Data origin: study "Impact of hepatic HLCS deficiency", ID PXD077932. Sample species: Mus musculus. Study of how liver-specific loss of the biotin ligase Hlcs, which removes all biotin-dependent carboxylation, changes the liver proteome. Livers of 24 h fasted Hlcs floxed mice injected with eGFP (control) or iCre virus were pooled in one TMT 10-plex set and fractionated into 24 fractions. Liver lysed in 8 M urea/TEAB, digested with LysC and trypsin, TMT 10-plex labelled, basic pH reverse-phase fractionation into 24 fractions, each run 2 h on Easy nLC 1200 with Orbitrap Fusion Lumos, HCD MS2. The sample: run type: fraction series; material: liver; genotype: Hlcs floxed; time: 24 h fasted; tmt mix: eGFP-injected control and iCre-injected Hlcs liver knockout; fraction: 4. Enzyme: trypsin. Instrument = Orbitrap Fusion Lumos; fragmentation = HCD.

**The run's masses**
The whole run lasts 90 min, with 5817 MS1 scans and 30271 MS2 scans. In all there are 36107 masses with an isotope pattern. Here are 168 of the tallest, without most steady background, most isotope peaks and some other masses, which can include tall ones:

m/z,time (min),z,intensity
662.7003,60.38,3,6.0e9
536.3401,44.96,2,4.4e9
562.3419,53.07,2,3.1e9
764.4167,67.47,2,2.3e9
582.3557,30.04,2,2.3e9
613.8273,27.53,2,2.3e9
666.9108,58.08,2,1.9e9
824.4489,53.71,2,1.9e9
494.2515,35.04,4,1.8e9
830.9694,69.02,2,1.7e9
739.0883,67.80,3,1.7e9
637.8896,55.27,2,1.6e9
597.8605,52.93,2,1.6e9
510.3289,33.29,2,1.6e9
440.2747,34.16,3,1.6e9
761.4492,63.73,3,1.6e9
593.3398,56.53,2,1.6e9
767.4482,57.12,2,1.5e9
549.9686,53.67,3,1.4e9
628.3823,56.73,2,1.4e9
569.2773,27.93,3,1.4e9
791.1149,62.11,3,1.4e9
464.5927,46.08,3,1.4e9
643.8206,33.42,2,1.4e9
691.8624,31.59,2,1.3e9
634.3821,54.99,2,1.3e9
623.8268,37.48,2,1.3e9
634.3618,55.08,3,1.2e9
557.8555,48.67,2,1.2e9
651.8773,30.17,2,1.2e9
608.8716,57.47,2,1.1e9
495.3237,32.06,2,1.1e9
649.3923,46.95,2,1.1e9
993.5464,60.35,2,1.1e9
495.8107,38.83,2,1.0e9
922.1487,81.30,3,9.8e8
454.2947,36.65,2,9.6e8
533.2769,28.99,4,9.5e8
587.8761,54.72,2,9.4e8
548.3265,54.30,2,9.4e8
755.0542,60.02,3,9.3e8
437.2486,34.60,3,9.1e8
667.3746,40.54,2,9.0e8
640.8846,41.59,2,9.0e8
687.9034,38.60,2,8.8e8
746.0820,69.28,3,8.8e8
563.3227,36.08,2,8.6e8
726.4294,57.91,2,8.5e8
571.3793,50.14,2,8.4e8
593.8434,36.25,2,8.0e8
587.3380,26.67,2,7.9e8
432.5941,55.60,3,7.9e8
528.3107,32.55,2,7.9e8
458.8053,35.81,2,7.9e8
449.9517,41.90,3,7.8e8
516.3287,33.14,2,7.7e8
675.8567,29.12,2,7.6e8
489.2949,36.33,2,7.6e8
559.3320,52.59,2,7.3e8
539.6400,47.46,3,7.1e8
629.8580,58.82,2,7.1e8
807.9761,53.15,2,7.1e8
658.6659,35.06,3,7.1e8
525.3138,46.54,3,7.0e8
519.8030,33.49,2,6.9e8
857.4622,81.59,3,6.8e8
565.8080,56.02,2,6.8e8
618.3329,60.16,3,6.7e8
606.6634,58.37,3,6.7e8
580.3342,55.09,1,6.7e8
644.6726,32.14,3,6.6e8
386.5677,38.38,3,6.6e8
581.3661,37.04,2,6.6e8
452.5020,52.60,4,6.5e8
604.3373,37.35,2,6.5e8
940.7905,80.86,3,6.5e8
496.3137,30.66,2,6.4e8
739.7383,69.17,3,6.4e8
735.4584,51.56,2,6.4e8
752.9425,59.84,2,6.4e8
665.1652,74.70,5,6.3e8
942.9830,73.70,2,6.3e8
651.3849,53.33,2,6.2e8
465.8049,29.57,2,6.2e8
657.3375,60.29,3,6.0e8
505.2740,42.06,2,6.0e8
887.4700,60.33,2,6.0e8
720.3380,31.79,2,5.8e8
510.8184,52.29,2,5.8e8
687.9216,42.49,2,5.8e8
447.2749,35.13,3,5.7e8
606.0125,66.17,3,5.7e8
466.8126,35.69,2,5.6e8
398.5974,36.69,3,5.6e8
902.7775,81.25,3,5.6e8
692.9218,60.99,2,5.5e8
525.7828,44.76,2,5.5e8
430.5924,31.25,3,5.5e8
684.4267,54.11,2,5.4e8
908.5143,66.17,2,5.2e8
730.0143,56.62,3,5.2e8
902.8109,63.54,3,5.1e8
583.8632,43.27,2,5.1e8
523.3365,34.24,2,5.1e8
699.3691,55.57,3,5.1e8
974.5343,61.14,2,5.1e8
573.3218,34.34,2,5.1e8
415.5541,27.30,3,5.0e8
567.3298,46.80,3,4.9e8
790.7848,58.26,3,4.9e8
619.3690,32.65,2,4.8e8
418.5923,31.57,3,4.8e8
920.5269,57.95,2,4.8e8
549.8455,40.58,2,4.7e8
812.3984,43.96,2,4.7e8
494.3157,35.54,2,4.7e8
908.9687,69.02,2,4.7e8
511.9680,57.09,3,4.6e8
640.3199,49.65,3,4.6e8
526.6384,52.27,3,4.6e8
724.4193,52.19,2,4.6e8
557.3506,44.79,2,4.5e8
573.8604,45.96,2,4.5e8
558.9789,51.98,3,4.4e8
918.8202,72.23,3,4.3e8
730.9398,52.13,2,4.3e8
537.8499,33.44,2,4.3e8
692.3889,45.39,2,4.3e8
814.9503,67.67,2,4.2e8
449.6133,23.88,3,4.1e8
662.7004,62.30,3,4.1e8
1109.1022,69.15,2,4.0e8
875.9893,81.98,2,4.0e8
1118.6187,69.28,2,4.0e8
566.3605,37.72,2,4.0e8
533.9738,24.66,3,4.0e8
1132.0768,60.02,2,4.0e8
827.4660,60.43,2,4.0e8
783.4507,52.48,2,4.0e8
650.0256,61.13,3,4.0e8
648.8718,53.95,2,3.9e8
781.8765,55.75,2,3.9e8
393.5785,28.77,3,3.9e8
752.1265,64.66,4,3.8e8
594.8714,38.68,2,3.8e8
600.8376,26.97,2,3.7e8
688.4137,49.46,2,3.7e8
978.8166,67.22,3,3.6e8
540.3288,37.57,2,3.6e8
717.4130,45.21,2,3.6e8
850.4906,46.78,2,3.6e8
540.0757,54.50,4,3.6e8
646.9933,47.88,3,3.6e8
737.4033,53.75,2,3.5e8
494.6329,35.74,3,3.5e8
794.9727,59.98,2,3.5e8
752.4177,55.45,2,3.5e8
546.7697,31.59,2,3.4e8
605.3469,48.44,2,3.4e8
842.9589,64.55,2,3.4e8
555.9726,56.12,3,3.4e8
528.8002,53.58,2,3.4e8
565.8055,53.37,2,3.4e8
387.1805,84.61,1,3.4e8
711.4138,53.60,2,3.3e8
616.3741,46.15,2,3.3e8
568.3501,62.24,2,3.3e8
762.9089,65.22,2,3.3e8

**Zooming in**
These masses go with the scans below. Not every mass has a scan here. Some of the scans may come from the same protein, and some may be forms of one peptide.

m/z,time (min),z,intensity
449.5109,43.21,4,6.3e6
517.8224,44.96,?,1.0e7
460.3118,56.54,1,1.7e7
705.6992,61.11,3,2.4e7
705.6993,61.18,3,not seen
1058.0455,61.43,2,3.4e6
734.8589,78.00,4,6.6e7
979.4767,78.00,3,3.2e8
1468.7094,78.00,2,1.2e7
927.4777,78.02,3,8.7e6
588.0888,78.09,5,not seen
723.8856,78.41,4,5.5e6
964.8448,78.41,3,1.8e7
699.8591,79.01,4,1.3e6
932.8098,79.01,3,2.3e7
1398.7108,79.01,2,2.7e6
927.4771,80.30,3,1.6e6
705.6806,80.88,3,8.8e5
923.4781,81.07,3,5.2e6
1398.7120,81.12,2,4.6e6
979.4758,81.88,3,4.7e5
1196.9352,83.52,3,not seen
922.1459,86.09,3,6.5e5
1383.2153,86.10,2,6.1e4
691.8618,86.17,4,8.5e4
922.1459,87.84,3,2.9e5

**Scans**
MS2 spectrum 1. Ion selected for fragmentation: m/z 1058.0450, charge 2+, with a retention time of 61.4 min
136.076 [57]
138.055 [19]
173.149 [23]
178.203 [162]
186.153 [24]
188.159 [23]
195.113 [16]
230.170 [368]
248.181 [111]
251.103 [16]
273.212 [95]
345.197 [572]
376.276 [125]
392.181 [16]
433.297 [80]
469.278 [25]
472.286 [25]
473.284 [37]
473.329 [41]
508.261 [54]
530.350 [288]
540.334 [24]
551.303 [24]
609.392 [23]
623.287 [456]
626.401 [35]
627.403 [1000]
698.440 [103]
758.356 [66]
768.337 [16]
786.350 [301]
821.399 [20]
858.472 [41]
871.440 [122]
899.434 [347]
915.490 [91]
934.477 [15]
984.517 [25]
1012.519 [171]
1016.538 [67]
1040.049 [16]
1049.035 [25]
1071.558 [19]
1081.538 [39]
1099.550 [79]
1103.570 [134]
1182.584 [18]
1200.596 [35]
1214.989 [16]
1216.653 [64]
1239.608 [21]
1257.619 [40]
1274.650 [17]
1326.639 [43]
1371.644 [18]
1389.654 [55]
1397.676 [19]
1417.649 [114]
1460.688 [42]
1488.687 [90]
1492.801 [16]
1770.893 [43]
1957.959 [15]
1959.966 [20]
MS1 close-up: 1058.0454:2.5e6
Proposed peptides:
* [+229.1629]-N[+0.9840]YDYILSTGC[+57.0215]APPGK[+229.1629], probability 99%
Source protein: Glycine N-methyltransferase (Gnmt, Q9QXF8)
Assigned peaks: {"136.076": "imm. Y", "195.113": "int(PP)", "230.170": "intact tag", "345.197": "b1", "376.276": "y1", "392.181": "int(DYI)", "433.297": "y2", "508.261": "b2", "530.350": "y3", "609.392": "y4-H2O", "623.287": "b3", "627.403": "y4", "698.440": "y5", "758.356": "a4", "768.337": "b4-H2O", "786.350": "b4", "858.472": "y6", "871.440": "a5", "899.434": "b5", "915.490": "y7", "984.517": "a6", "1012.519": "b6", "1016.538": "y8", "1049.035": "p-H2O 2+", "1071.558": "a7", "1081.538": "b7-H2O", "1099.550": "b7", "1103.570": "y9", "1182.584": "b8-H2O", "1200.596": "b8", "1216.653": "y10", "1239.608": "b9-H2O", "1257.619": "b9", "1389.654": "a10", "1417.649": "b10", "1460.688": "a11", "1488.687": "b11", "1492.801": "y12", "1770.893": "y14"}

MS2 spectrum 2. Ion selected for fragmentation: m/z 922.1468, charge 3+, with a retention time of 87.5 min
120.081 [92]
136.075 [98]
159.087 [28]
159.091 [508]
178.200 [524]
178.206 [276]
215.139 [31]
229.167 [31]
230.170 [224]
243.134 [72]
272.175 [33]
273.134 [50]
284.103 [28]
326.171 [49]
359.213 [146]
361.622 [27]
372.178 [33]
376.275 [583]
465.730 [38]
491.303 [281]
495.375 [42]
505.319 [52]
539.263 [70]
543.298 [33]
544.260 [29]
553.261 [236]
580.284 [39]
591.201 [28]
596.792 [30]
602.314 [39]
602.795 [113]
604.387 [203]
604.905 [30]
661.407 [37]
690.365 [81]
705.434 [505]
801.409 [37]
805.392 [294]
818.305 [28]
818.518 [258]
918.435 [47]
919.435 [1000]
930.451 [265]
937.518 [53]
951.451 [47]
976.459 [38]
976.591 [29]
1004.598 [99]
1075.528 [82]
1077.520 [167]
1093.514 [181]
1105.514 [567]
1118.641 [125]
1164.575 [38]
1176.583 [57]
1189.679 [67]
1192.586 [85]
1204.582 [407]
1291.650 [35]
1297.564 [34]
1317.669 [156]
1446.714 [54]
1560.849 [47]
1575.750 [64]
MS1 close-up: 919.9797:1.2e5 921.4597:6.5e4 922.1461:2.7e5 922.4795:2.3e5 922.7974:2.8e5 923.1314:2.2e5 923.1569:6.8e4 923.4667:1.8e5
Proposed peptides:
* [+229.1629]-EPSFDNWVIEEANWLTLDK[+229.1629], probability 99%
Source protein: Glycine N-methyltransferase (Gnmt, Q9QXF8)
Assigned peaks: {"120.081": "imm. F", "159.091": "imm. W", "215.139": "int(LT)", "230.170": "intact tag", "243.134": "int(IE)", "359.213": "b1", "372.178": "int(IEE)", "376.275": "y1", "491.303": "y2", "543.298": "b3", "604.387": "y3", "690.365": "b4", "705.434": "y4", "805.392": "b5", "818.518": "y5", "919.435": "b6", "1004.598": "y6", "1077.520": "a7", "1105.514": "b7", "1118.641": "y7", "1176.583": "a8", "1189.679": "y8", "1204.582": "b8", "1317.669": "b9", "1446.714": "b10", "1560.849": "y11", "1575.750": "b11"}
Probably mixed in: [+229.1629]-WGEAGAEYVVESTGVFTTM[+15.9949]EK[+229.1629] [z=3] - y2 505.319, b3 602.314, b6 801.409, b7 930.451, b8 1093.514, b9 1192.586, b10 1291.650

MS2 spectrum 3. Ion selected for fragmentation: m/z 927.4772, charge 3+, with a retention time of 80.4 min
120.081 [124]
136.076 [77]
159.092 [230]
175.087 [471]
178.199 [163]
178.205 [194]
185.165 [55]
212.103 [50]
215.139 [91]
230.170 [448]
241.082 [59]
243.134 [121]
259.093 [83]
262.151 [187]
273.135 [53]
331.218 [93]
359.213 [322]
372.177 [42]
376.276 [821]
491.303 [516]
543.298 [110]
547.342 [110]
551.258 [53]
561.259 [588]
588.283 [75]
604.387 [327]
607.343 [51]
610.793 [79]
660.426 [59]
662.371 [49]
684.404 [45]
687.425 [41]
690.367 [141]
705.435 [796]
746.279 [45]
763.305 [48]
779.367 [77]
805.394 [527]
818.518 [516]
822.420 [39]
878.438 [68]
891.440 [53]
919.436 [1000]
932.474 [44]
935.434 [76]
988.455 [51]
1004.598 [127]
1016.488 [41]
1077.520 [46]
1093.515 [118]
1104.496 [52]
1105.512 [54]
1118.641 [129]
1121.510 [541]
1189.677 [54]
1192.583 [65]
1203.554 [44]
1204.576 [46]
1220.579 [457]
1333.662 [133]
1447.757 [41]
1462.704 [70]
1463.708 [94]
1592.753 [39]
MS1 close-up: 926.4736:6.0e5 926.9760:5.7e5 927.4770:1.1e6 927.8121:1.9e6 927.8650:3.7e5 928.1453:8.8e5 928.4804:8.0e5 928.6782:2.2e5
Against scan 2, the neutral mass is about 15.99 Da heavier. Shared peaks include scan 2's y1, y2, y3, y4, y5, y6, y7 and y8. Moved by the same mass: that scan's b7 to 1121.510, b8 to 1220.579, b9 to 1333.662, b10 to 1462.704.
Proposed peptides:
* [+229.1629]-EPSFDNW[+15.9949]VIEEANWLTLDK[+229.1629], probability 75%
* none of these, probability 25%
Source protein: Glycine N-methyltransferase (Gnmt, Q9QXF8), if the peptide is right
Assigned peaks: {"120.081": "imm. F", "159.092": "imm. W", "215.139": "int(LT)", "230.170": "intact tag", "241.082": "int(EE-H2O)", "243.134": "int(IE)", "259.093": "int(EE)", "331.218": "a1", "359.213": "b1", "372.177": "int(IEE)", "376.276": "y1", "491.303": "y2", "543.298": "b3", "604.387": "y3", "662.371": "a4", "687.425": "y4-H2O", "690.367": "b4", "705.435": "y4", "763.305": "int(PSFDNW[+15.9949])", "805.394": "b5", "818.518": "y5", "891.440": "a6", "919.436": "b6", "1004.598": "y6", "1093.515": "a7", "1118.641": "y7", "1121.510": "b7", "1189.677": "y8", "1192.583": "a8", "1203.554": "b8-NH3", "1220.579": "b8", "1333.662": "b9", "1447.757": "y10", "1462.704": "b10", "1463.708": "b10 isotope"}

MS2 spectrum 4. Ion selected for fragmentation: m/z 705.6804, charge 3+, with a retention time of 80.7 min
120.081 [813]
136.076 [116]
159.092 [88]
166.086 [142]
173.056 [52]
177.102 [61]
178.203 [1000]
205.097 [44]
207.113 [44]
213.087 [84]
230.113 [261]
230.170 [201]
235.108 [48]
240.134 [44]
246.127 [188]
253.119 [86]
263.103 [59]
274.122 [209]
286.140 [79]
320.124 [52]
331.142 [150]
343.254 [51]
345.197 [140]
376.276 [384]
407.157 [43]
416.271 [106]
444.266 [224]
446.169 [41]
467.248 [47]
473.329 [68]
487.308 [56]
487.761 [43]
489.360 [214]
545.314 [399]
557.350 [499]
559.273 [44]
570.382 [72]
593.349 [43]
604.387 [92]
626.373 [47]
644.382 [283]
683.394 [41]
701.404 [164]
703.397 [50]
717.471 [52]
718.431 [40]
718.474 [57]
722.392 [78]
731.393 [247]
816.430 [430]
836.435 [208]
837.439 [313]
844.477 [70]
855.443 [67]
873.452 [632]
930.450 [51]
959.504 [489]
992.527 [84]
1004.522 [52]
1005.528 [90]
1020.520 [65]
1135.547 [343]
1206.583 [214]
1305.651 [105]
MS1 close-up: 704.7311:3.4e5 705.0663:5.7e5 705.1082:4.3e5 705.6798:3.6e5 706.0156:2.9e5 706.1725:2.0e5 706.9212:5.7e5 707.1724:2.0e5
Proposed peptides:
* [+229.1629]-DVLSGDGFDAVIC[+57.0215]LGNSF, probability 99%
Source protein: Glycine N-methyltransferase (Gnmt, Q9QXF8)
Assigned peaks: {"120.081": "imm. F", "166.086": "y1", "173.056": "int(GD)", "177.102": "int(GF-CO)", "205.097": "int(GF)", "230.170": "intact tag", "235.108": "y2-H2O", "246.127": "int(IC[+57.0215]-CO)", "253.119": "y2", "263.103": "int(FD)", "274.122": "int(IC[+57.0215])", "286.140": "int(DAV)", "320.124": "int(DGF)", "331.142": "int(C[+57.0215]LG)", "345.197": "b1", "407.157": "y4-NH3", "416.271": "a2", "444.266": "b2", "557.350": "b3", "626.373": "b4-H2O", "644.382": "b4", "683.394": "b5-H2O", "701.404": "b5", "816.430": "b6", "855.443": "b7-H2O", "873.452": "b7", "992.527": "a8", "1020.520": "b8", "1135.547": "b9", "1206.583": "b10", "1305.651": "b11"}

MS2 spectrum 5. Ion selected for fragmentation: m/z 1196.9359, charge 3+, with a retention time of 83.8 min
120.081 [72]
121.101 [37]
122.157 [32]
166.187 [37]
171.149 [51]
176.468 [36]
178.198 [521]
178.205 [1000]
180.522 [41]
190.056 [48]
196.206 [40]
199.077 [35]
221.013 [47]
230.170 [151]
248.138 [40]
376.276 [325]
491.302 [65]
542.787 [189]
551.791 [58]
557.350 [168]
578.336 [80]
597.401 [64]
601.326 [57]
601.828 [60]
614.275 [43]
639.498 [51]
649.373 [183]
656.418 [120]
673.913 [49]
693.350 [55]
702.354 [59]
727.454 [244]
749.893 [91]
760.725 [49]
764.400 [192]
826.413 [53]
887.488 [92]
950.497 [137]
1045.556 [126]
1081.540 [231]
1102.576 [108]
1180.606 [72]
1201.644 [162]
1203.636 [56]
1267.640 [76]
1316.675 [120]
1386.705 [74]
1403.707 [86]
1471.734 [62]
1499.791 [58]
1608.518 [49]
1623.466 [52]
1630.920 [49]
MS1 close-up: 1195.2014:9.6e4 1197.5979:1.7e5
Proposed peptides:
* [+229.1629]-VLDVAC[+57.0215]GTGVDSIMLVEEGFSVMSVDASDK[+229.1629], probability 99%
Source protein: Glycine N-methyltransferase (Gnmt, Q9QXF8)
Assigned peaks: {"120.081": "imm. F", "230.170": "intact tag", "376.276": "y1", "491.302": "y2", "557.350": "b3", "578.336": "y3", "649.373": "y4", "656.418": "b4", "727.454": "b5", "764.400": "y5", "887.488": "b6", "950.497": "y7", "1045.556": "b8", "1081.540": "y8", "1102.576": "b9", "1180.606": "y9", "1201.644": "b10", "1267.640": "y10", "1316.675": "b11", "1403.707": "b12", "1471.734": "y12"}

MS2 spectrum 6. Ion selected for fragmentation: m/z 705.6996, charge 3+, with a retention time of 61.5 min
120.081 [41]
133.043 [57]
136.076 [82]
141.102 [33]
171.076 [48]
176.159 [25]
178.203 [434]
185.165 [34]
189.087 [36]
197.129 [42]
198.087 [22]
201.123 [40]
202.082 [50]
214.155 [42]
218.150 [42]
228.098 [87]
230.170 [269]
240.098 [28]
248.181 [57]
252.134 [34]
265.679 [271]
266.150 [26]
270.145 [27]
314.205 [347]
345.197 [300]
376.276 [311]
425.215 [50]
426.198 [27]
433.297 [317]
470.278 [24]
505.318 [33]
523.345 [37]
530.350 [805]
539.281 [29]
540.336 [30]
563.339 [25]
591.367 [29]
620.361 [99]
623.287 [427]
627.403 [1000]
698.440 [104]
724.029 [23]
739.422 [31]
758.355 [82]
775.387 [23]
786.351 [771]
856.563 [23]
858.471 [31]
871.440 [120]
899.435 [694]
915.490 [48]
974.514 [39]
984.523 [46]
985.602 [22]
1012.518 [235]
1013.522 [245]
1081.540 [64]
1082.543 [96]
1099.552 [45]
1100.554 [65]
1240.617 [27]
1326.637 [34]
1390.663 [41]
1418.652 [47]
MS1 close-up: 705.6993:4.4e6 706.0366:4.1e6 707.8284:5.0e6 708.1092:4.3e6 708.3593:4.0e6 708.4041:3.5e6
Same neutral mass as scan 1, in a different charge state and at about the same time. Recurring here: scan 1's b7, y1, y2, y3, y4, y5, y6 and y7.
Proposed peptides:
* [+229.1629]-N[+0.9840]YDYILSTGC[+57.0215]APPGK[+229.1629], probability 99%
Source protein: Glycine N-methyltransferase (Gnmt, Q9QXF8)
Assigned peaks: {"133.043": "imm. C(cam)", "136.076": "imm. Y", "171.076": "int(ST-H2O)", "189.087": "int(ST)", "201.123": "int(LS)", "230.170": "intact tag", "252.134": "int(PPG)", "265.679": "y3 2+", "266.150": "int(APP)", "314.205": "y4 2+", "345.197": "b1", "376.276": "y1", "433.297": "y2", "530.350": "y3", "623.287": "b3", "627.403": "y4", "698.440": "y5", "758.355": "a4", "786.351": "b4", "858.471": "y6", "871.440": "a5", "899.435": "b5", "915.490": "y7", "984.523": "a6", "1012.518": "b6", "1013.522": "b6 isotope", "1081.540": "b7-H2O", "1099.552": "b7"}

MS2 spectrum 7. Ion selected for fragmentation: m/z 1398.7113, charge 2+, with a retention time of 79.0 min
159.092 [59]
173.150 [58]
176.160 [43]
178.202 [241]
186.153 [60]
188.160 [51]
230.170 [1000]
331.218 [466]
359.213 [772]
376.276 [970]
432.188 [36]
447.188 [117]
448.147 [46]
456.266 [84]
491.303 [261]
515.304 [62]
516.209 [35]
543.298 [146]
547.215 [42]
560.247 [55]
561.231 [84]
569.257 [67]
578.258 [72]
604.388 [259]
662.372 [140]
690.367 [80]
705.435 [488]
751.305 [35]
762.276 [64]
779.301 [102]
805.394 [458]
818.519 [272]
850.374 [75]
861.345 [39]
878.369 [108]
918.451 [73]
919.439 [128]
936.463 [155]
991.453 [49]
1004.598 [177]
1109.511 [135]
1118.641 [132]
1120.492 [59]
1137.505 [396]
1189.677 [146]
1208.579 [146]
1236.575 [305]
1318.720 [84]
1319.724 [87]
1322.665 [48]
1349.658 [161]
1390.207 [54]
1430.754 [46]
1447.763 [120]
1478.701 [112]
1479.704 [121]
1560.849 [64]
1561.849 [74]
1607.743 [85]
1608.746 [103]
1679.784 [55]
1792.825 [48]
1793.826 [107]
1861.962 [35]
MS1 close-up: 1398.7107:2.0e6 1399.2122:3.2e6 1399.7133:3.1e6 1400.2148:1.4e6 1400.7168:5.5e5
Relative to scan 2, this peptide measures about 31.99 Da heavier. Shared peaks include that scan's y2, y3, y4, y5, y6, y7, y8 and y11. Moved by the same mass: scan 2's b7 to 1137.505, b8 to 1236.575, b9 to 1349.658, b10 to 1478.701, b11 to 1607.743.
Proposed peptides:
* [+229.1629]-EPSFDNW[+31.9898]VIEEANWLTLDK[+229.1629], probability 90%
Source protein: Glycine N-methyltransferase (Gnmt, Q9QXF8)
Assigned peaks: {"159.092": "imm. W", "230.170": "intact tag", "331.218": "a1", "359.213": "b1", "376.276": "y1", "432.188": "int(NW[+31.9898]V)", "447.188": "int(PSFD)", "448.147": "int(DNW[+31.9898])", "456.266": "b2", "491.303": "y2", "515.304": "a3", "543.298": "b3", "547.215": "int(DNW[+31.9898]V)", "561.231": "int(PSFDN)", "604.388": "y3", "662.372": "a4", "690.367": "b4", "705.435": "y4", "779.301": "int(PSFDNW[+31.9898])", "805.394": "b5", "818.519": "y5", "919.439": "b6", "1004.598": "y6", "1109.511": "a7", "1118.641": "y7", "1137.505": "b7", "1189.677": "y8", "1208.579": "a8", "1236.575": "b8", "1318.720": "y9", "1319.724": "y9 isotope", "1349.658": "b9", "1390.207": "p-NH3 2+", "1447.763": "y10", "1478.701": "b10", "1479.704": "b10 isotope", "1560.849": "y11", "1561.849": "y11 isotope", "1607.743": "b11", "1608.746": "b11 isotope", "1792.825": "b13"}

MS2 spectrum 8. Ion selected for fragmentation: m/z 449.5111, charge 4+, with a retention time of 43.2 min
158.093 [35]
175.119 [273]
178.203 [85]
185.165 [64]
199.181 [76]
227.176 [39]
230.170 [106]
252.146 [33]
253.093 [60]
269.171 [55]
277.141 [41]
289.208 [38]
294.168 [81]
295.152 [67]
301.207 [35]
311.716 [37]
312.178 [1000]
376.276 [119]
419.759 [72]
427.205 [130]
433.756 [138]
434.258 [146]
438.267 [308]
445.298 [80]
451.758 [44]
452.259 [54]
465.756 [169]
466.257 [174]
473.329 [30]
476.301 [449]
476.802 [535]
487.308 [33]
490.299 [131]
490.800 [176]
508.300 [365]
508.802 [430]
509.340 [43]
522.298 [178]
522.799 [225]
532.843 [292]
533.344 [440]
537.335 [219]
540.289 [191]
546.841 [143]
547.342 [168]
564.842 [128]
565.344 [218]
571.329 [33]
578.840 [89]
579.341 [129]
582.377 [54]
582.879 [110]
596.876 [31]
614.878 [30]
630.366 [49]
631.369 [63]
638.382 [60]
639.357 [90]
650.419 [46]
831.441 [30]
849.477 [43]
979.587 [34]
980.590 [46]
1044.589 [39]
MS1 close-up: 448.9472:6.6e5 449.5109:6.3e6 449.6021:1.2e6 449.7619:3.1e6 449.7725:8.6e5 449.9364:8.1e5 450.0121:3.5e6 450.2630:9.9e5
Proposed peptides:
* [+229.1629]-SM[+15.9949]VRPGGLLVIDHR, probability 70%
* [+229.1629]-SMVRP[+15.9949]GGLLVIDHR, probability 30%
The site of the modification is ambiguous.
Source protein: Glycine N-methyltransferase (Gnmt, Q9QXF8)
Assigned peaks for the first candidate: {"158.093": "y1-NH3", "175.119": "y1", "230.170": "intact tag", "289.208": "a1", "294.168": "y2-H2O", "295.152": "y2-NH3", "312.178": "y2", "427.205": "y3", "465.756": "b7 2+", "466.257": "b7 2+ isotope", "522.298": "b8 2+", "522.799": "b8 2+ isotope", "540.289": "y4", "578.840": "b9 2+", "639.357": "y5", "979.587": "b8-CH4SO"}

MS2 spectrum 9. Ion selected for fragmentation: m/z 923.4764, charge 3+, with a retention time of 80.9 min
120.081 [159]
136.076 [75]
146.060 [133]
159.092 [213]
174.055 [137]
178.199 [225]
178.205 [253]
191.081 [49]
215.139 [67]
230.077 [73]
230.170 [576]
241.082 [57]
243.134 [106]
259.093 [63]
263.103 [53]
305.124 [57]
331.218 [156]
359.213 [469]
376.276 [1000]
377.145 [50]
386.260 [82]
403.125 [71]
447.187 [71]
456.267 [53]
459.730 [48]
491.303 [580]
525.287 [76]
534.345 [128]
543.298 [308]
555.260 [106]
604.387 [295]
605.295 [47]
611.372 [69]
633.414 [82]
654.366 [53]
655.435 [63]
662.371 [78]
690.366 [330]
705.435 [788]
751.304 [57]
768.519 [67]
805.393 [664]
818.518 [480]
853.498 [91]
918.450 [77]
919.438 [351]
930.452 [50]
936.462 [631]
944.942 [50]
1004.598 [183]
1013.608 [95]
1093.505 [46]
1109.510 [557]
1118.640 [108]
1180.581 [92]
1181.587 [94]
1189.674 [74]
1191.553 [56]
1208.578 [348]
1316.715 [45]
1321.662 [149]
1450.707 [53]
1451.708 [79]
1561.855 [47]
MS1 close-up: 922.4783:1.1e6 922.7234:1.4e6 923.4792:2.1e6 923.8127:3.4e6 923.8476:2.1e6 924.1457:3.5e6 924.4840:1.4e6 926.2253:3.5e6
Against scan 2, this peptide measures about 3.99 Da heavier. Recurring here: scan 2's y1, y2, y3, y4, y5, y6, y7 and y8. Moved by the same mass: scan 2's b7 to 1109.510, b8 to 1208.578, b9 to 1321.662, b10 to 1450.707.
Proposed peptides:
* [+229.1629]-EPSFDNW[+3.9949]VIEEANWLTLDK[+229.1629], probability 90%
Source protein: Glycine N-methyltransferase (Gnmt, Q9QXF8)
Assigned peaks: {"120.081": "imm. F", "159.092": "imm. W", "215.139": "int(LT)", "230.077": "int(DN)", "230.170": "intact tag", "241.082": "int(EE-H2O)", "243.134": "int(IE)", "259.093": "int(EE)", "263.103": "int(FD)", "305.124": "int(NW[+3.9949])", "331.218": "a1", "359.213": "b1", "376.276": "y1", "377.145": "int(FDN)", "447.187": "int(PSFD)", "456.267": "b2", "491.303": "y2", "525.287": "b3-H2O", "543.298": "b3", "604.387": "y3", "662.371": "a4", "690.366": "b4", "705.435": "y4", "751.304": "int(PSFDNW[+3.9949])", "805.393": "b5", "818.518": "y5", "919.438": "b6", "1004.598": "y6", "1109.510": "b7", "1118.640": "y7", "1180.581": "a8", "1181.587": "a8 isotope", "1189.674": "y8", "1191.553": "b8-NH3", "1208.578": "b8", "1321.662": "b9", "1450.707": "b10", "1451.708": "b10 isotope"}

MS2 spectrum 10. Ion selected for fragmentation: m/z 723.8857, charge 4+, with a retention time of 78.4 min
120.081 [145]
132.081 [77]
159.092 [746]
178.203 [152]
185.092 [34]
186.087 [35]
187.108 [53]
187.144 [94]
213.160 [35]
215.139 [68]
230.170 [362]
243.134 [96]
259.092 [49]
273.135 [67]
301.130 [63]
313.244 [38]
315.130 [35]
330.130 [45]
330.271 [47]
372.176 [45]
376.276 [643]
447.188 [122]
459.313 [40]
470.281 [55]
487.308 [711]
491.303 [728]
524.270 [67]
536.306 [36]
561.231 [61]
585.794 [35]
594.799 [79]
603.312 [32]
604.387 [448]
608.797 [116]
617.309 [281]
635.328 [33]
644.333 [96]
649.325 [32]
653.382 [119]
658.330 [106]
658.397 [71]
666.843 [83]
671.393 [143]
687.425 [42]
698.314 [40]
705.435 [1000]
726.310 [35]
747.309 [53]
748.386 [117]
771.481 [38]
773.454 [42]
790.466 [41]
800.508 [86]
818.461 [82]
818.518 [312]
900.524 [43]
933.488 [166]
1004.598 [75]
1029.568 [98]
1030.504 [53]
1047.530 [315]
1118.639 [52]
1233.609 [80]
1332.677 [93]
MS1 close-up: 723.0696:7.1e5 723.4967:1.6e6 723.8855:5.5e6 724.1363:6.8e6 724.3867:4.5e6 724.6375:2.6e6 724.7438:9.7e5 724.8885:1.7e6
Against scan 2, the neutral mass is about 128.10 Da heavier. Recurring here: scan 2's y1, y2, y3, y4, y5, y6 and y7. Moved by the same mass: that scan's b1 to 487.308 (b2 here), b3 to 671.393 (b4 here), b4 to 818.461 (b5 here), b5 to 933.488 (b6 here), b6 to 1047.530 (b7 here).
Proposed peptides:
* K[+229.1629]EPSFDNWVIEEANWLTLDK[+229.1629], probability 90%
* [+229.1629]-KEPSFDNWVIEEANWLTLDK[+229.1629], probability 5%
The site of the modification is ambiguous.
Source protein: Glycine N-methyltransferase (Gnmt, Q9QXF8)
Assigned peaks for the first candidate: {"120.081": "imm. F", "159.092": "imm. W", "185.092": "int(PS)", "186.087": "int(AN)", "187.144": "int(LT-CO)", "213.160": "int(VI)", "215.139": "int(LT)", "230.170": "intact tag", "243.134": "int(IE)", "259.092": "int(EE)", "273.135": "int(NW-CO)", "301.130": "int(NW)", "315.130": "int(EAN)", "330.130": "int(EEA)", "330.271": "a1", "372.176": "int(IEE)", "376.276": "y1", "447.188": "int(PSFD)", "459.313": "a2", "470.281": "b2-NH3", "487.308": "b2", "491.303": "y2", "524.270": "b7 2+", "561.231": "int(PSFDN)", "604.387": "y3", "608.797": "b8-NH3 2+", "617.309": "b8 2+", "653.382": "b4-H2O", "658.330": "b9-NH3 2+", "666.843": "b9 2+", "671.393": "b4", "687.425": "y4-H2O", "705.435": "y4", "747.309": "int(PSFDNW)", "790.466": "a5", "800.508": "y5-H2O", "818.461": "b5", "818.518": "y5", "933.488": "b6", "1004.598": "y6", "1030.504": "b7-NH3", "1047.530": "b7", "1118.639": "y7", "1233.609": "b8", "1332.677": "b9"}

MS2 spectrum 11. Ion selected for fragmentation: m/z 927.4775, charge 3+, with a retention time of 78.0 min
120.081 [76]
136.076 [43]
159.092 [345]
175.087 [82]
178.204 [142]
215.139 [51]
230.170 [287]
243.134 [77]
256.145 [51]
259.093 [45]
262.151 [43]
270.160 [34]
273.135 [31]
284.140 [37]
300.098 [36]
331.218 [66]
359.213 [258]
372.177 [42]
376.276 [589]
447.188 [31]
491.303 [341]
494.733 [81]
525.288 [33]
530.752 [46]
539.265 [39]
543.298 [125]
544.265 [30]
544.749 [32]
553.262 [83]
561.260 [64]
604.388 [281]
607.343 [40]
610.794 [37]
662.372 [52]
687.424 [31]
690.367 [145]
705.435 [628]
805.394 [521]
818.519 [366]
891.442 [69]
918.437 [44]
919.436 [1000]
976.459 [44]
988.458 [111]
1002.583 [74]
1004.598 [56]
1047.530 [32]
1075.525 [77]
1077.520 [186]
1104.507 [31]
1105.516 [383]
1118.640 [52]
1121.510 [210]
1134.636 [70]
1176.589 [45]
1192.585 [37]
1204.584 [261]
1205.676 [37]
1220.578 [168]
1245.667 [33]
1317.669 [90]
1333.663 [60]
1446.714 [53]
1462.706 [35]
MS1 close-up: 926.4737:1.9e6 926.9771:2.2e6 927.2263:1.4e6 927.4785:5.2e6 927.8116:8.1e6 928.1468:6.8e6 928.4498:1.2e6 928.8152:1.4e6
Against scan 2, the neutral mass is about 15.99 Da heavier. Shared peaks include scan 2's b6, y1, y2, y3, y4, y5, y6 and y7. Shifted by that mass: that scan's b7 to 1121.510, b8 to 1220.578, b9 to 1333.663, b10 to 1462.706.
Proposed peptides:
* [+229.1629]-EPSFDNW[+15.9949]VIEEANWLTLDK[+229.1629], probability 55%
* [+229.1629]-EPSFDNWVIEEANW[+15.9949]LTLDK[+229.1629], probability 10%
* none of these, probability 35%
The site of the modification is ambiguous.
Source protein: Glycine N-methyltransferase (Gnmt, Q9QXF8), if the peptide is right
Assigned peaks for the first candidate: {"120.081": "imm. F", "159.092": "imm. W", "215.139": "int(LT)", "230.170": "intact tag", "243.134": "int(IE)", "259.093": "int(EE)", "331.218": "a1", "359.213": "b1", "372.177": "int(IEE)", "376.276": "y1", "447.188": "int(PSFD)", "491.303": "y2", "525.288": "b3-H2O", "543.298": "b3", "604.388": "y3", "662.372": "a4", "687.424": "y4-H2O", "690.367": "b4", "705.435": "y4", "805.394": "b5", "818.519": "y5", "891.442": "a6", "919.436": "b6", "1004.598": "y6", "1118.640": "y7", "1121.510": "b7", "1192.585": "a8", "1220.578": "b8", "1333.663": "b9", "1462.706": "b10"}

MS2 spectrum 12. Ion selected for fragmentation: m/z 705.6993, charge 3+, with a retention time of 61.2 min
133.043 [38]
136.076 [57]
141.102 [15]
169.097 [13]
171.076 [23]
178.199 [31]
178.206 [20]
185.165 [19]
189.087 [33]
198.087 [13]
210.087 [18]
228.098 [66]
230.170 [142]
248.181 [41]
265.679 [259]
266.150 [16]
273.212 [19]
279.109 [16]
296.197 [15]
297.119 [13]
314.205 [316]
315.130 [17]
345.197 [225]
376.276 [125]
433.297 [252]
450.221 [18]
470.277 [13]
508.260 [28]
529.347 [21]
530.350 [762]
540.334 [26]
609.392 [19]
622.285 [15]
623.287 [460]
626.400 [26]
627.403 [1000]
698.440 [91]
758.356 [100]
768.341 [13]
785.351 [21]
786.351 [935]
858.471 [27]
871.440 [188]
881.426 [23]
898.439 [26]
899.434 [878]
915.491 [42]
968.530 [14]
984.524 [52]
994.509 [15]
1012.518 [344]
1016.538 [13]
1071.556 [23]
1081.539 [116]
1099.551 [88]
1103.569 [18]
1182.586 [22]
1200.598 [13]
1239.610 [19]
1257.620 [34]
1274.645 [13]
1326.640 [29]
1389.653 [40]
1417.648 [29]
Same neutral mass as scan 1, in a different charge state and at about the same time. The peaks in common include scan 1's y2, y3, y4, y5, y6, y7, y8 and y9.
Proposed peptides:
* [+229.1629]-N[+0.9840]YDYILSTGC[+57.0215]APPGK[+229.1629], probability 99%
Source protein: Glycine N-methyltransferase (Gnmt, Q9QXF8)
Assigned peaks: {"133.043": "imm. C(cam)", "136.076": "imm. Y", "141.102": "int(AP-CO)", "169.097": "int(AP)", "171.076": "int(ST-H2O)", "189.087": "int(ST)", "230.170": "intact tag", "265.679": "y3 2+", "266.150": "int(APP)", "314.205": "y4 2+", "345.197": "b1", "376.276": "y1", "433.297": "y2", "508.260": "b2", "530.350": "y3", "609.392": "y4-H2O", "623.287": "b3", "627.403": "y4", "698.440": "y5", "758.356": "a4", "768.341": "b4-H2O", "786.351": "b4", "858.471": "y6", "871.440": "a5", "881.426": "b5-H2O", "899.434": "b5", "915.491": "y7", "984.524": "a6", "994.509": "b6-H2O", "1012.518": "b6", "1016.538": "y8", "1071.556": "a7", "1081.539": "b7-H2O", "1099.551": "b7", "1103.569": "y9", "1182.586": "b8-H2O", "1200.598": "b8", "1239.610": "b9-H2O", "1257.620": "b9", "1389.653": "a10", "1417.648": "b10"}

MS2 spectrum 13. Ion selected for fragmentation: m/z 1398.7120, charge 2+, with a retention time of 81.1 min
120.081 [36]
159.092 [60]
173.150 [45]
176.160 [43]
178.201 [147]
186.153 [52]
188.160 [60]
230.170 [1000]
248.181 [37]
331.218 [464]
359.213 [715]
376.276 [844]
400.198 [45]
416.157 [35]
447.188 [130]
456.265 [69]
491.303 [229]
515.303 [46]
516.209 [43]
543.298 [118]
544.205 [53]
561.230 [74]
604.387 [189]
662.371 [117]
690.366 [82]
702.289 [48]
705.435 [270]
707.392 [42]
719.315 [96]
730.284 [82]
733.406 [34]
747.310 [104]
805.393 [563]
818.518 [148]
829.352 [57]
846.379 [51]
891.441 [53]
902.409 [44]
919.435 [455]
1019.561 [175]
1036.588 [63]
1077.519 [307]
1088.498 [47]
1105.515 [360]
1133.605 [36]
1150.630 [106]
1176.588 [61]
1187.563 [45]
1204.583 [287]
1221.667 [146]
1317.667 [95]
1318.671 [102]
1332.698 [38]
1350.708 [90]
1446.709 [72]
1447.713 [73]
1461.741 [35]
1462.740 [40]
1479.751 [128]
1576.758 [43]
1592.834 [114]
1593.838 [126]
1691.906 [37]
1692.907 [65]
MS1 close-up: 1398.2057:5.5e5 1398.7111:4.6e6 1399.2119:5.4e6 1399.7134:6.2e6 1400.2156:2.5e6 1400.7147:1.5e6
Same precursor as scan 7, but 2 min later. A modification may sit on another residue here, which would move the fragments between the two sites. Shared peaks include scan 7's b4, b5, b6, y1, y2, y3, y4 and y5.
Proposed peptides:
* [+229.1629]-EPSFDNWVIEEANW[+31.9898]LTLDK[+229.1629], probability 90%
Source protein: Glycine N-methyltransferase (Gnmt, Q9QXF8)
Assigned peaks: {"120.081": "imm. F", "159.092": "imm. W", "230.170": "intact tag", "331.218": "a1", "359.213": "b1", "376.276": "y1", "400.198": "int(NWV)", "416.157": "int(DNW)", "447.188": "int(PSFD)", "456.265": "b2", "491.303": "y2", "515.303": "a3", "543.298": "b3", "561.230": "int(PSFDN)", "604.387": "y3", "662.371": "a4", "690.366": "b4", "705.435": "y4", "747.310": "int(PSFDNW)", "805.393": "b5", "818.518": "y5", "891.441": "a6", "902.409": "b6-NH3", "919.435": "b6", "1019.561": "y6-NH3", "1036.588": "y6", "1077.519": "a7", "1088.498": "b7-NH3", "1105.515": "b7", "1133.605": "y7-NH3", "1150.630": "y7", "1176.588": "a8", "1187.563": "b8-NH3", "1204.583": "b8", "1221.667": "y8", "1317.667": "b9", "1318.671": "b9 isotope", "1332.698": "y9-H2O", "1350.708": "y9", "1446.709": "b10", "1447.713": "b10 isotope", "1461.741": "y10-H2O", "1462.740": "y10-H2O isotope", "1479.751": "y10", "1592.834": "y11", "1593.838": "y11 isotope", "1691.906": "y12", "1692.907": "y12 isotope"}

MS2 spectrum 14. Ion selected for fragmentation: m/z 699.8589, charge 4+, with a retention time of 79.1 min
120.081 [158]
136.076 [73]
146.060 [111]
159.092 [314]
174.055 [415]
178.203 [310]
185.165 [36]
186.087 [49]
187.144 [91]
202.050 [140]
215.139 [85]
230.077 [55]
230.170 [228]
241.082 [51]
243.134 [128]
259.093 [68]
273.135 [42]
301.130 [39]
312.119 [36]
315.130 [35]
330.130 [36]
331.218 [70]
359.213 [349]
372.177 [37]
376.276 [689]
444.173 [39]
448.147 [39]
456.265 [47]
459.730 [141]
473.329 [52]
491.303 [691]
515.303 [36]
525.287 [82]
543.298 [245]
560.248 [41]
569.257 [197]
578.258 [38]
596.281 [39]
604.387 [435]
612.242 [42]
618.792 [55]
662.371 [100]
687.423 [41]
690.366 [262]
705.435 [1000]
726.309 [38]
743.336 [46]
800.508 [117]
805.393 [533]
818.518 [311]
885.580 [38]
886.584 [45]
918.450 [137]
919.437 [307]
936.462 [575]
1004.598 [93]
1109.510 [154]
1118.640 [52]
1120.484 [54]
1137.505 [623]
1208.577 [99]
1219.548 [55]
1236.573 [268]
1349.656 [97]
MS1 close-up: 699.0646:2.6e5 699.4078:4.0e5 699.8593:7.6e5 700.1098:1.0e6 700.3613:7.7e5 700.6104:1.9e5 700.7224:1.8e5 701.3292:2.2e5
The same neutral mass as scan 7, at another charge and at about the same time. Recurring here: scan 7's b9, y1, y2, y3, y4, y5, y6 and y7.
Proposed peptides:
* [+229.1629]-EPSFDNW[+31.9898]VIEEANWLTLDK[+229.1629], probability 90%
Source protein: Glycine N-methyltransferase (Gnmt, Q9QXF8)
Assigned peaks: {"120.081": "imm. F", "159.092": "imm. W", "186.087": "int(AN)", "187.144": "int(LT-CO)", "215.139": "int(LT)", "230.077": "int(DN)", "230.170": "intact tag", "241.082": "int(EE-H2O)", "243.134": "int(IE)", "259.093": "int(EE)", "273.135": "int(NW-CO)", "301.130": "int(NW)", "312.119": "int(EEA-H2O)", "315.130": "int(EAN)", "330.130": "int(EEA)", "331.218": "a1", "359.213": "b1", "372.177": "int(IEE)", "376.276": "y1", "444.173": "int(EEAN)", "448.147": "int(DNW[+31.9898])", "456.265": "b2", "491.303": "y2", "515.303": "a3", "525.287": "b3-H2O", "543.298": "b3", "604.387": "y3", "662.371": "a4", "687.423": "y4-H2O", "690.366": "b4", "705.435": "y4", "800.508": "y5-H2O", "805.393": "b5", "818.518": "y5", "919.437": "b6", "1004.598": "y6", "1109.510": "a7", "1118.640": "y7", "1120.484": "b7-NH3", "1137.505": "b7", "1208.577": "a8", "1219.548": "b8-NH3", "1236.573": "b8", "1349.656": "b9"}

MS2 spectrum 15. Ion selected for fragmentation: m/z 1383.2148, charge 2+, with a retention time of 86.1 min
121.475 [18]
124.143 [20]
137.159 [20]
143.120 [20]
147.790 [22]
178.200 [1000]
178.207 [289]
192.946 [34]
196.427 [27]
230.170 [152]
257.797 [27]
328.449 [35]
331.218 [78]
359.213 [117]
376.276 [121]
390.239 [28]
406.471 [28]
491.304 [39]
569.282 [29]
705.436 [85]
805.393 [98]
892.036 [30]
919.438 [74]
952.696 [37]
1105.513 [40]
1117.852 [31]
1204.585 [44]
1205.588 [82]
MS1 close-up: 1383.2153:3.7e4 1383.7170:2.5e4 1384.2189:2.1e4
Proposed peptides:
* [+229.1629]-EPSFDNWVIEEANWLTLDK[+229.1629] selected as M+1, probability 90%
Source protein: Glycine N-methyltransferase (Gnmt, Q9QXF8)
Assigned peaks: {"230.170": "intact tag", "331.218": "a1", "359.213": "b1", "376.276": "y1", "491.304": "y2", "705.436": "y4", "805.393": "b5", "919.438": "b6", "1105.513": "b7", "1204.585": "b8", "1205.588": "b8 isotope"}

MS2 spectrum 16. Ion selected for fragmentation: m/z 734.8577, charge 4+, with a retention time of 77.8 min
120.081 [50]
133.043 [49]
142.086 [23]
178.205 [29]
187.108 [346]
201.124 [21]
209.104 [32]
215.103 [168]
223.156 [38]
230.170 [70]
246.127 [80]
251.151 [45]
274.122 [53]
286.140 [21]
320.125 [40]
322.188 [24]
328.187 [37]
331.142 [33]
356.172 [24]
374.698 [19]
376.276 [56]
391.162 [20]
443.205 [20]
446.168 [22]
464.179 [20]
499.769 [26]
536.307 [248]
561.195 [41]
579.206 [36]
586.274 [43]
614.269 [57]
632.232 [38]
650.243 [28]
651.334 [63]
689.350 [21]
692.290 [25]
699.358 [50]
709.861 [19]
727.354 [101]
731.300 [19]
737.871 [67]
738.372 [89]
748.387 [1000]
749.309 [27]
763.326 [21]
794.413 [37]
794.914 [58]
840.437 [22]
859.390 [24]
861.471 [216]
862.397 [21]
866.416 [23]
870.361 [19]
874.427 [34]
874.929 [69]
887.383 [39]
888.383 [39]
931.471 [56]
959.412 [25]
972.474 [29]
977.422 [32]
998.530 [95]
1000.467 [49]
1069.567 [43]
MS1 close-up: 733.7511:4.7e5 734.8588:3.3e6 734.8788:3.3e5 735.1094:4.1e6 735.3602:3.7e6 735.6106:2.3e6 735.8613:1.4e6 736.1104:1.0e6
Proposed peptides:
* DVLSGDGFDAVIC[+57.0215]LGNSFAHLPDC[+57.0215]K[+229.1629], probability 99%
Source protein: Glycine N-methyltransferase (Gnmt, Q9QXF8)
Assigned peaks: {"120.081": "imm. F", "133.043": "imm. C(cam)", "187.108": "a2", "201.124": "int(LS)", "209.104": "int(AH)", "215.103": "b2", "223.156": "int(HL-CO)", "230.170": "intact tag", "246.127": "int(IC[+57.0215]-CO)", "251.151": "int(HL)", "274.122": "int(IC[+57.0215])", "286.140": "int(DAV)", "320.125": "int(DGF)", "322.188": "int(AHL)", "328.187": "b3", "331.142": "int(C[+57.0215]LG)", "356.172": "int(FAH)", "374.698": "y4 2+", "376.276": "y1", "391.162": "int(GFDA)", "443.205": "int(SFAH)", "499.769": "y6 2+", "536.307": "y2", "651.334": "y3", "737.871": "y11 2+", "738.372": "y11 2+ isotope", "748.387": "y4", "794.413": "y12 2+", "794.914": "y12 2+ isotope", "861.471": "y5", "874.427": "y13 2+", "874.929": "y13 2+ isotope", "888.383": "b9-H2O", "959.412": "b10-H2O", "977.422": "b10", "998.530": "y6", "1069.567": "y7"}

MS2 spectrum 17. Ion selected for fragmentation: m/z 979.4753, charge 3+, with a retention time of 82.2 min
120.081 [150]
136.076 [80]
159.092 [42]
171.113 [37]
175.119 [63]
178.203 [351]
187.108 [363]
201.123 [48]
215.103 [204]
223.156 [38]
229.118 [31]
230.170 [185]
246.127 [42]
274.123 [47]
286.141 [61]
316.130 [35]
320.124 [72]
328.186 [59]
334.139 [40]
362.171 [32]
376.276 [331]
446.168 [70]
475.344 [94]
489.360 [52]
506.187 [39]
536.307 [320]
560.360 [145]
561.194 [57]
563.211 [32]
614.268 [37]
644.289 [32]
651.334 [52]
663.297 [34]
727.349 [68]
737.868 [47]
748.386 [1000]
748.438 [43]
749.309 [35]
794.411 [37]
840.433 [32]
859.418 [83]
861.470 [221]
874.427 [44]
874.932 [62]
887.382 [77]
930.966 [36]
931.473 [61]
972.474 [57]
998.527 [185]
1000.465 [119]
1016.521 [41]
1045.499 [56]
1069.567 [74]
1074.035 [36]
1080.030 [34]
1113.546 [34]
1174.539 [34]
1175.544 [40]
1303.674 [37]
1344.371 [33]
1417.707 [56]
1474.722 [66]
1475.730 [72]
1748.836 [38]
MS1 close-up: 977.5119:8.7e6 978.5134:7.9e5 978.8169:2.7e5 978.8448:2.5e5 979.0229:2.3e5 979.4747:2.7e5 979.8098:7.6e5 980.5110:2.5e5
The same neutral mass as scan 16, in a different charge state, but 4 min later. The peaks in common include that scan's y3, y4, y5, y6, y7, y11 2+, y12 2+ and y13 2+.
Proposed peptides:
* DVLSGDGFDAVIC[+57.0215]LGNSFAHLPDC[+57.0215]K[+229.1629], probability 99%
Source protein: Glycine N-methyltransferase (Gnmt, Q9QXF8)
Assigned peaks: {"120.081": "imm. F", "171.113": "int(AV)", "187.108": "a2", "201.123": "int(LS)", "215.103": "b2", "230.170": "intact tag", "246.127": "int(IC[+57.0215]-CO)", "274.123": "int(IC[+57.0215])", "286.141": "int(DAV)", "320.124": "int(DGF)", "328.186": "b3", "334.139": "int(FDA)", "376.276": "y1", "536.307": "y2", "644.289": "b7", "651.334": "y3", "737.868": "y11 2+", "748.386": "y4", "794.411": "y12 2+", "861.470": "y5", "874.427": "y13 2+", "874.932": "y13 2+ isotope", "930.966": "y14 2+", "931.473": "y14 2+ isotope", "998.527": "y6", "1069.567": "y7", "1303.674": "y9", "1417.707": "y10", "1474.722": "y11", "1475.730": "y11 isotope"}

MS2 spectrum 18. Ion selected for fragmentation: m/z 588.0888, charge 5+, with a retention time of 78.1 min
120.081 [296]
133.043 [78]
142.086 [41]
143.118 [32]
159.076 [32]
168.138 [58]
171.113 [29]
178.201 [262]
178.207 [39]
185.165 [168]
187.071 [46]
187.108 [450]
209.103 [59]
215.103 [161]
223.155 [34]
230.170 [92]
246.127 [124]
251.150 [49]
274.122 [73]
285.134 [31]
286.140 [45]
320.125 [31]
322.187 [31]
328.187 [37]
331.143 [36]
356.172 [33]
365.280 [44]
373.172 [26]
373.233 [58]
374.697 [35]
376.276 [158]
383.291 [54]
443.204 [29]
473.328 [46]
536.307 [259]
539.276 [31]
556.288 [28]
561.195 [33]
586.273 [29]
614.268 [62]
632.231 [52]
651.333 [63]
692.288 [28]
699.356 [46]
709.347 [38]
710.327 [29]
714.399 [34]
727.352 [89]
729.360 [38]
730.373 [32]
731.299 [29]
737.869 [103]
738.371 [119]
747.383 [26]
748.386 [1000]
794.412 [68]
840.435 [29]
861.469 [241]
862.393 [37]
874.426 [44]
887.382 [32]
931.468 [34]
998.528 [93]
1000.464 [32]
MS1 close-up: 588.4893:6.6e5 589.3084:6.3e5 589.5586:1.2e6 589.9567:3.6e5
Same neutral mass as scan 17, in a different charge state, but 4 min earlier. Shared peaks include that scan's y2, y3, y4, y5, y6, y11 2+, y12 2+ and y13 2+.
Proposed peptides:
* DVLSGDGFDAVIC[+57.0215]LGNSFAHLPDC[+57.0215]K[+229.1629], probability 99%
Source protein: Glycine N-methyltransferase (Gnmt, Q9QXF8)
Assigned peaks: {"120.081": "imm. F", "133.043": "imm. C(cam)", "143.118": "int(AV-CO)", "159.076": "int(DA-CO)", "171.113": "int(AV)", "187.071": "int(DA)", "187.108": "a2", "209.103": "int(AH)", "215.103": "b2", "223.155": "int(HL-CO)", "230.170": "intact tag", "246.127": "int(IC[+57.0215]-CO)", "251.150": "int(HL)", "274.122": "int(IC[+57.0215])", "286.140": "int(DAV)", "320.125": "int(DGF)", "322.187": "int(AHL)", "328.187": "b3", "331.143": "int(C[+57.0215]LG)", "356.172": "int(FAH)", "373.172": "int(LSGD)", "374.697": "y4 2+", "376.276": "y1", "443.204": "int(SFAH)", "536.307": "y2", "651.333": "y3", "729.360": "y11-NH3 2+", "730.373": "y4-H2O", "737.869": "y11 2+", "738.371": "y11 2+ isotope", "748.386": "y4", "794.412": "y12 2+", "861.469": "y5", "874.426": "y13 2+", "998.528": "y6"}

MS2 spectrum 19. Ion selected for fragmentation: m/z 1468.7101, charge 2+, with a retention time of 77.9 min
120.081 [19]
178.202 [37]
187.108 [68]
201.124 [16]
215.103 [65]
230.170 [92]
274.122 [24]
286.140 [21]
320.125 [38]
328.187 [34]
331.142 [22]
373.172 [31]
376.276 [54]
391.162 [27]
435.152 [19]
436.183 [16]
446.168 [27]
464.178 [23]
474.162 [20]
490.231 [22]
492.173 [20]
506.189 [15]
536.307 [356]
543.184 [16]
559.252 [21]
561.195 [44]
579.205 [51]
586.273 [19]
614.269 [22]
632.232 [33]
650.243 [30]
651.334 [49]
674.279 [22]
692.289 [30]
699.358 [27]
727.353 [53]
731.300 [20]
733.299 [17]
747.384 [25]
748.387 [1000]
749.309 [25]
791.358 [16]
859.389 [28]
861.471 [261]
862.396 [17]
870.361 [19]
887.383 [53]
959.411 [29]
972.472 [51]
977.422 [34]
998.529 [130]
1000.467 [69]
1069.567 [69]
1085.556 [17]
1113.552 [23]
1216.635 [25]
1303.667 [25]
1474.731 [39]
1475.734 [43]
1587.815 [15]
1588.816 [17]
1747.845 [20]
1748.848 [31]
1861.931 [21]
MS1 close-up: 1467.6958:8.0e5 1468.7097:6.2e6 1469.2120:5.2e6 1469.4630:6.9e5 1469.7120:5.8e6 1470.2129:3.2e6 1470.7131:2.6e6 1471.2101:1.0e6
The same neutral mass as scan 17, in a different charge state, but 4 min earlier. Shared peaks include scan 17's y2, y3, y4, y5, y6, y7, y9 and y11.
Proposed peptides:
* DVLSGDGFDAVIC[+57.0215]LGNSFAHLPDC[+57.0215]K[+229.1629], probability 98%
Source protein: Glycine N-methyltransferase (Gnmt, Q9QXF8)
Assigned peaks: {"120.081": "imm. F", "187.108": "a2", "201.124": "int(LS)", "215.103": "b2", "230.170": "intact tag", "274.122": "int(IC[+57.0215])", "286.140": "int(DAV)", "320.125": "int(DGF)", "328.187": "b3", "331.142": "int(C[+57.0215]LG)", "373.172": "int(LSGD)", "376.276": "y1", "391.162": "int(GFDA)", "435.152": "int(DGFD)", "536.307": "y2", "651.334": "y3", "748.387": "y4", "791.358": "b8", "861.471": "y5", "959.411": "b10-H2O", "977.422": "b10", "998.529": "y6", "1069.567": "y7", "1216.635": "y8", "1303.667": "y9", "1474.731": "y11", "1475.734": "y11 isotope", "1587.815": "y12", "1588.816": "y12 isotope", "1747.845": "y13", "1748.848": "y13 isotope"}

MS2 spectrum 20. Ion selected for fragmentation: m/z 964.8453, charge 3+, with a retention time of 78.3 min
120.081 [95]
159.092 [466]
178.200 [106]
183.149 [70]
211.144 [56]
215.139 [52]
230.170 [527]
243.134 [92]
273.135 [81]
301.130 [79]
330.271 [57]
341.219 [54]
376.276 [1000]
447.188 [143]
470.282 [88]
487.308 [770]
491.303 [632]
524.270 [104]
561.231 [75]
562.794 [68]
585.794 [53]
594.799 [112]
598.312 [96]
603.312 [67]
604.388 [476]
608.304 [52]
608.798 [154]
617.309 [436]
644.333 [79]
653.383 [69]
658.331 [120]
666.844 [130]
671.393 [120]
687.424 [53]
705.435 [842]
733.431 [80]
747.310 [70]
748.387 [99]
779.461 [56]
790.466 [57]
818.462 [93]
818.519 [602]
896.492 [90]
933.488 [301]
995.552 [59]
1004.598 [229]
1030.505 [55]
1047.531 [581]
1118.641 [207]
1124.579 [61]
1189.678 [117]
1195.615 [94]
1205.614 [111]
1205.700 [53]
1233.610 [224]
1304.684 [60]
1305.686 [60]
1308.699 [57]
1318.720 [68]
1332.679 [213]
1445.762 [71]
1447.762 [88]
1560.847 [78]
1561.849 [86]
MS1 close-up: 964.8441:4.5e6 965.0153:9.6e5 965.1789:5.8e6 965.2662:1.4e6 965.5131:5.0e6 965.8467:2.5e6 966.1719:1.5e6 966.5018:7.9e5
Same neutral mass as scan 10, at another charge and at about the same time. The peaks in common include scan 10's b9 2+, y1, y2, y3, y4, y5, y6 and y7.
Proposed peptides:
* K[+229.1629]EPSFDNWVIEEANWLTLDK[+229.1629], probability 85%
* [+229.1629]-KEPSFDNWVIEEANWLTLDK[+229.1629], probability 15%
The site of the modification is ambiguous.
Source protein: Glycine N-methyltransferase (Gnmt, Q9QXF8)
Assigned peaks for the first candidate: {"120.081": "imm. F", "159.092": "imm. W", "215.139": "int(LT)", "230.170": "intact tag", "243.134": "int(IE)", "273.135": "int(NW-CO)", "301.130": "int(NW)", "330.271": "a1", "376.276": "y1", "447.188": "int(PSFD)", "470.282": "b2-NH3", "487.308": "b2", "491.303": "y2", "524.270": "b7 2+", "561.231": "int(PSFDN)", "604.388": "y3", "608.304": "b8-H2O 2+", "608.798": "b8-NH3 2+", "617.309": "b8 2+", "653.383": "b4-H2O", "658.331": "b9-NH3 2+", "666.844": "b9 2+", "671.393": "b4", "687.424": "y4-H2O", "705.435": "y4", "747.310": "int(PSFDNW)", "790.466": "a5", "818.462": "b5", "818.519": "y5", "933.488": "b6", "1004.598": "y6", "1030.505": "b7-NH3", "1047.531": "b7", "1118.641": "y7", "1189.678": "y8", "1205.614": "a8", "1233.610": "b8", "1304.684": "a9", "1305.686": "a9 isotope", "1318.720": "y9", "1332.679": "b9", "1445.762": "b10", "1447.762": "y10", "1560.847": "y11", "1561.849": "y11 isotope"}

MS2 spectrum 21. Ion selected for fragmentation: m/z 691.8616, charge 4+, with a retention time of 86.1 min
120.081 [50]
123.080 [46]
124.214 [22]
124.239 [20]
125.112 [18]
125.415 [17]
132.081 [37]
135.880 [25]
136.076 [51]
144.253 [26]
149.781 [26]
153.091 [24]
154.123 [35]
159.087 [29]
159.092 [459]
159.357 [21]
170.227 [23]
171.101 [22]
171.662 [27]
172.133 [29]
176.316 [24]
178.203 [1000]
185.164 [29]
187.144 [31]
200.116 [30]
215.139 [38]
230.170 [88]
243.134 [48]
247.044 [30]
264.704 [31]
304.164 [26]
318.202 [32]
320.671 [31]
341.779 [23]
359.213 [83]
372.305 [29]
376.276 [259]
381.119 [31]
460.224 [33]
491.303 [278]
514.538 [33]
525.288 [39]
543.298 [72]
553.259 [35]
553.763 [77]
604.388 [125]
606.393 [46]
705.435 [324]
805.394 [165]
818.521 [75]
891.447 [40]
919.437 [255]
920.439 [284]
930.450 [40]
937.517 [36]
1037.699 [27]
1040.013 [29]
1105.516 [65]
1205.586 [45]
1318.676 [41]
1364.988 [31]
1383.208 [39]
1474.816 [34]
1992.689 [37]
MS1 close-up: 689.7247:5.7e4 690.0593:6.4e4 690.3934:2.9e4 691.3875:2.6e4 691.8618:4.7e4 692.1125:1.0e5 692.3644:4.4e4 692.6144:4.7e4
Same neutral mass as scan 2, at another charge. The peaks in common include scan 2's b5, b6, b7, y1, y2, y3, y4 and y5.
Proposed peptides:
* [+229.1629]-EPSFDNWVIEEANWLTLDK[+229.1629], probability 99%
Source protein: Glycine N-methyltransferase (Gnmt, Q9QXF8)
Assigned peaks: {"120.081": "imm. F", "159.092": "imm. W", "187.144": "int(LT-CO)", "215.139": "int(LT)", "230.170": "intact tag", "243.134": "int(IE)", "359.213": "b1", "376.276": "y1", "491.303": "y2", "525.288": "b3-H2O", "543.298": "b3", "604.388": "y3", "705.435": "y4", "805.394": "b5", "818.521": "y5", "891.447": "a6", "919.437": "b6", "920.439": "b6 isotope", "1105.516": "b7"}

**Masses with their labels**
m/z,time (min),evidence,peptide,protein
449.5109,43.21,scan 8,[+229.1629]-SM[+15.9949]VRPGGLLVIDHR (site uncertain),Gnmt
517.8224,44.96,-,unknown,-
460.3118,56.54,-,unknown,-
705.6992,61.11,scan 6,[+229.1629]-N[+0.9840]YDYILSTGC[+57.0215]APPGK[+229.1629],Gnmt
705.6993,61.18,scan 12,[+229.1629]-N[+0.9840]YDYILSTGC[+57.0215]APPGK[+229.1629],Gnmt
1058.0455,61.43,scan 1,[+229.1629]-N[+0.9840]YDYILSTGC[+57.0215]APPGK[+229.1629],Gnmt
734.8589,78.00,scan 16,DVLSGDGFDAVIC[+57.0215]LGNSFAHLPDC[+57.0215]K[+229.1629],Gnmt
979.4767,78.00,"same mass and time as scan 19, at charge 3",DVLSGDGFDAVIC[+57.0215]LGNSFAHLPDC[+57.0215]K[+229.1629],Gnmt
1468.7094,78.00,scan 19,DVLSGDGFDAVIC[+57.0215]LGNSFAHLPDC[+57.0215]K[+229.1629],Gnmt
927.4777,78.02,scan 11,[+229.1629]-EPSFDNW[+15.9949]VIEEANWLTLDK[+229.1629] (uncertain),"Gnmt, if the peptide is right"
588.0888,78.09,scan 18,DVLSGDGFDAVIC[+57.0215]LGNSFAHLPDC[+57.0215]K[+229.1629],Gnmt
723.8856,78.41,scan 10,K[+229.1629]EPSFDNWVIEEANWLTLDK[+229.1629] (site uncertain),Gnmt
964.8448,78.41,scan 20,K[+229.1629]EPSFDNWVIEEANWLTLDK[+229.1629] (site uncertain),Gnmt
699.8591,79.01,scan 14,[+229.1629]-EPSFDNW[+31.9898]VIEEANWLTLDK[+229.1629],Gnmt
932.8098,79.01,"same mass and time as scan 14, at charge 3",[+229.1629]-EPSFDNW[+31.9898]VIEEANWLTLDK[+229.1629],Gnmt
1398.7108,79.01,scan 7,[+229.1629]-EPSFDNW[+31.9898]VIEEANWLTLDK[+229.1629],Gnmt
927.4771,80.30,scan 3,[+229.1629]-EPSFDNW[+15.9949]VIEEANWLTLDK[+229.1629] (uncertain),"Gnmt, if the peptide is right"
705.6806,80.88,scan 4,[+229.1629]-DVLSGDGFDAVIC[+57.0215]LGNSF,Gnmt
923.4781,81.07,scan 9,[+229.1629]-EPSFDNW[+3.9949]VIEEANWLTLDK[+229.1629],Gnmt
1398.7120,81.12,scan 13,[+229.1629]-EPSFDNWVIEEANW[+31.9898]LTLDK[+229.1629],Gnmt
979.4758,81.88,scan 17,DVLSGDGFDAVIC[+57.0215]LGNSFAHLPDC[+57.0215]K[+229.1629],Gnmt
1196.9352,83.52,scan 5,[+229.1629]-VLDVAC[+57.0215]GTGVDSIMLVEEGFSVMSVDASDK[+229.1629],Gnmt
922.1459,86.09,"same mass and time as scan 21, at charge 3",[+229.1629]-EPSFDNWVIEEANWLTLDK[+229.1629],Gnmt
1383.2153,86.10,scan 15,[+229.1629]-EPSFDNWVIEEANWLTLDK[+229.1629] selected as M+1,Gnmt
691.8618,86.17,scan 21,[+229.1629]-EPSFDNWVIEEANWLTLDK[+229.1629],Gnmt
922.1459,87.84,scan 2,[+229.1629]-EPSFDNWVIEEANWLTLDK[+229.1629],Gnmt

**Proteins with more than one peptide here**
- Scans 1, 2, 4, 5, 6, 7, 8, 9, 10, 12, 13, 14, 15, 16, 17, 18, 19, 20 and 21: 7 peptides of Glycine N-methyltransferase (Gnmt, Q9QXF8). These scans cover residues 61-90, 104-148 and 163-191 of its 293 residues. Scans 3 and 11 may belong here too.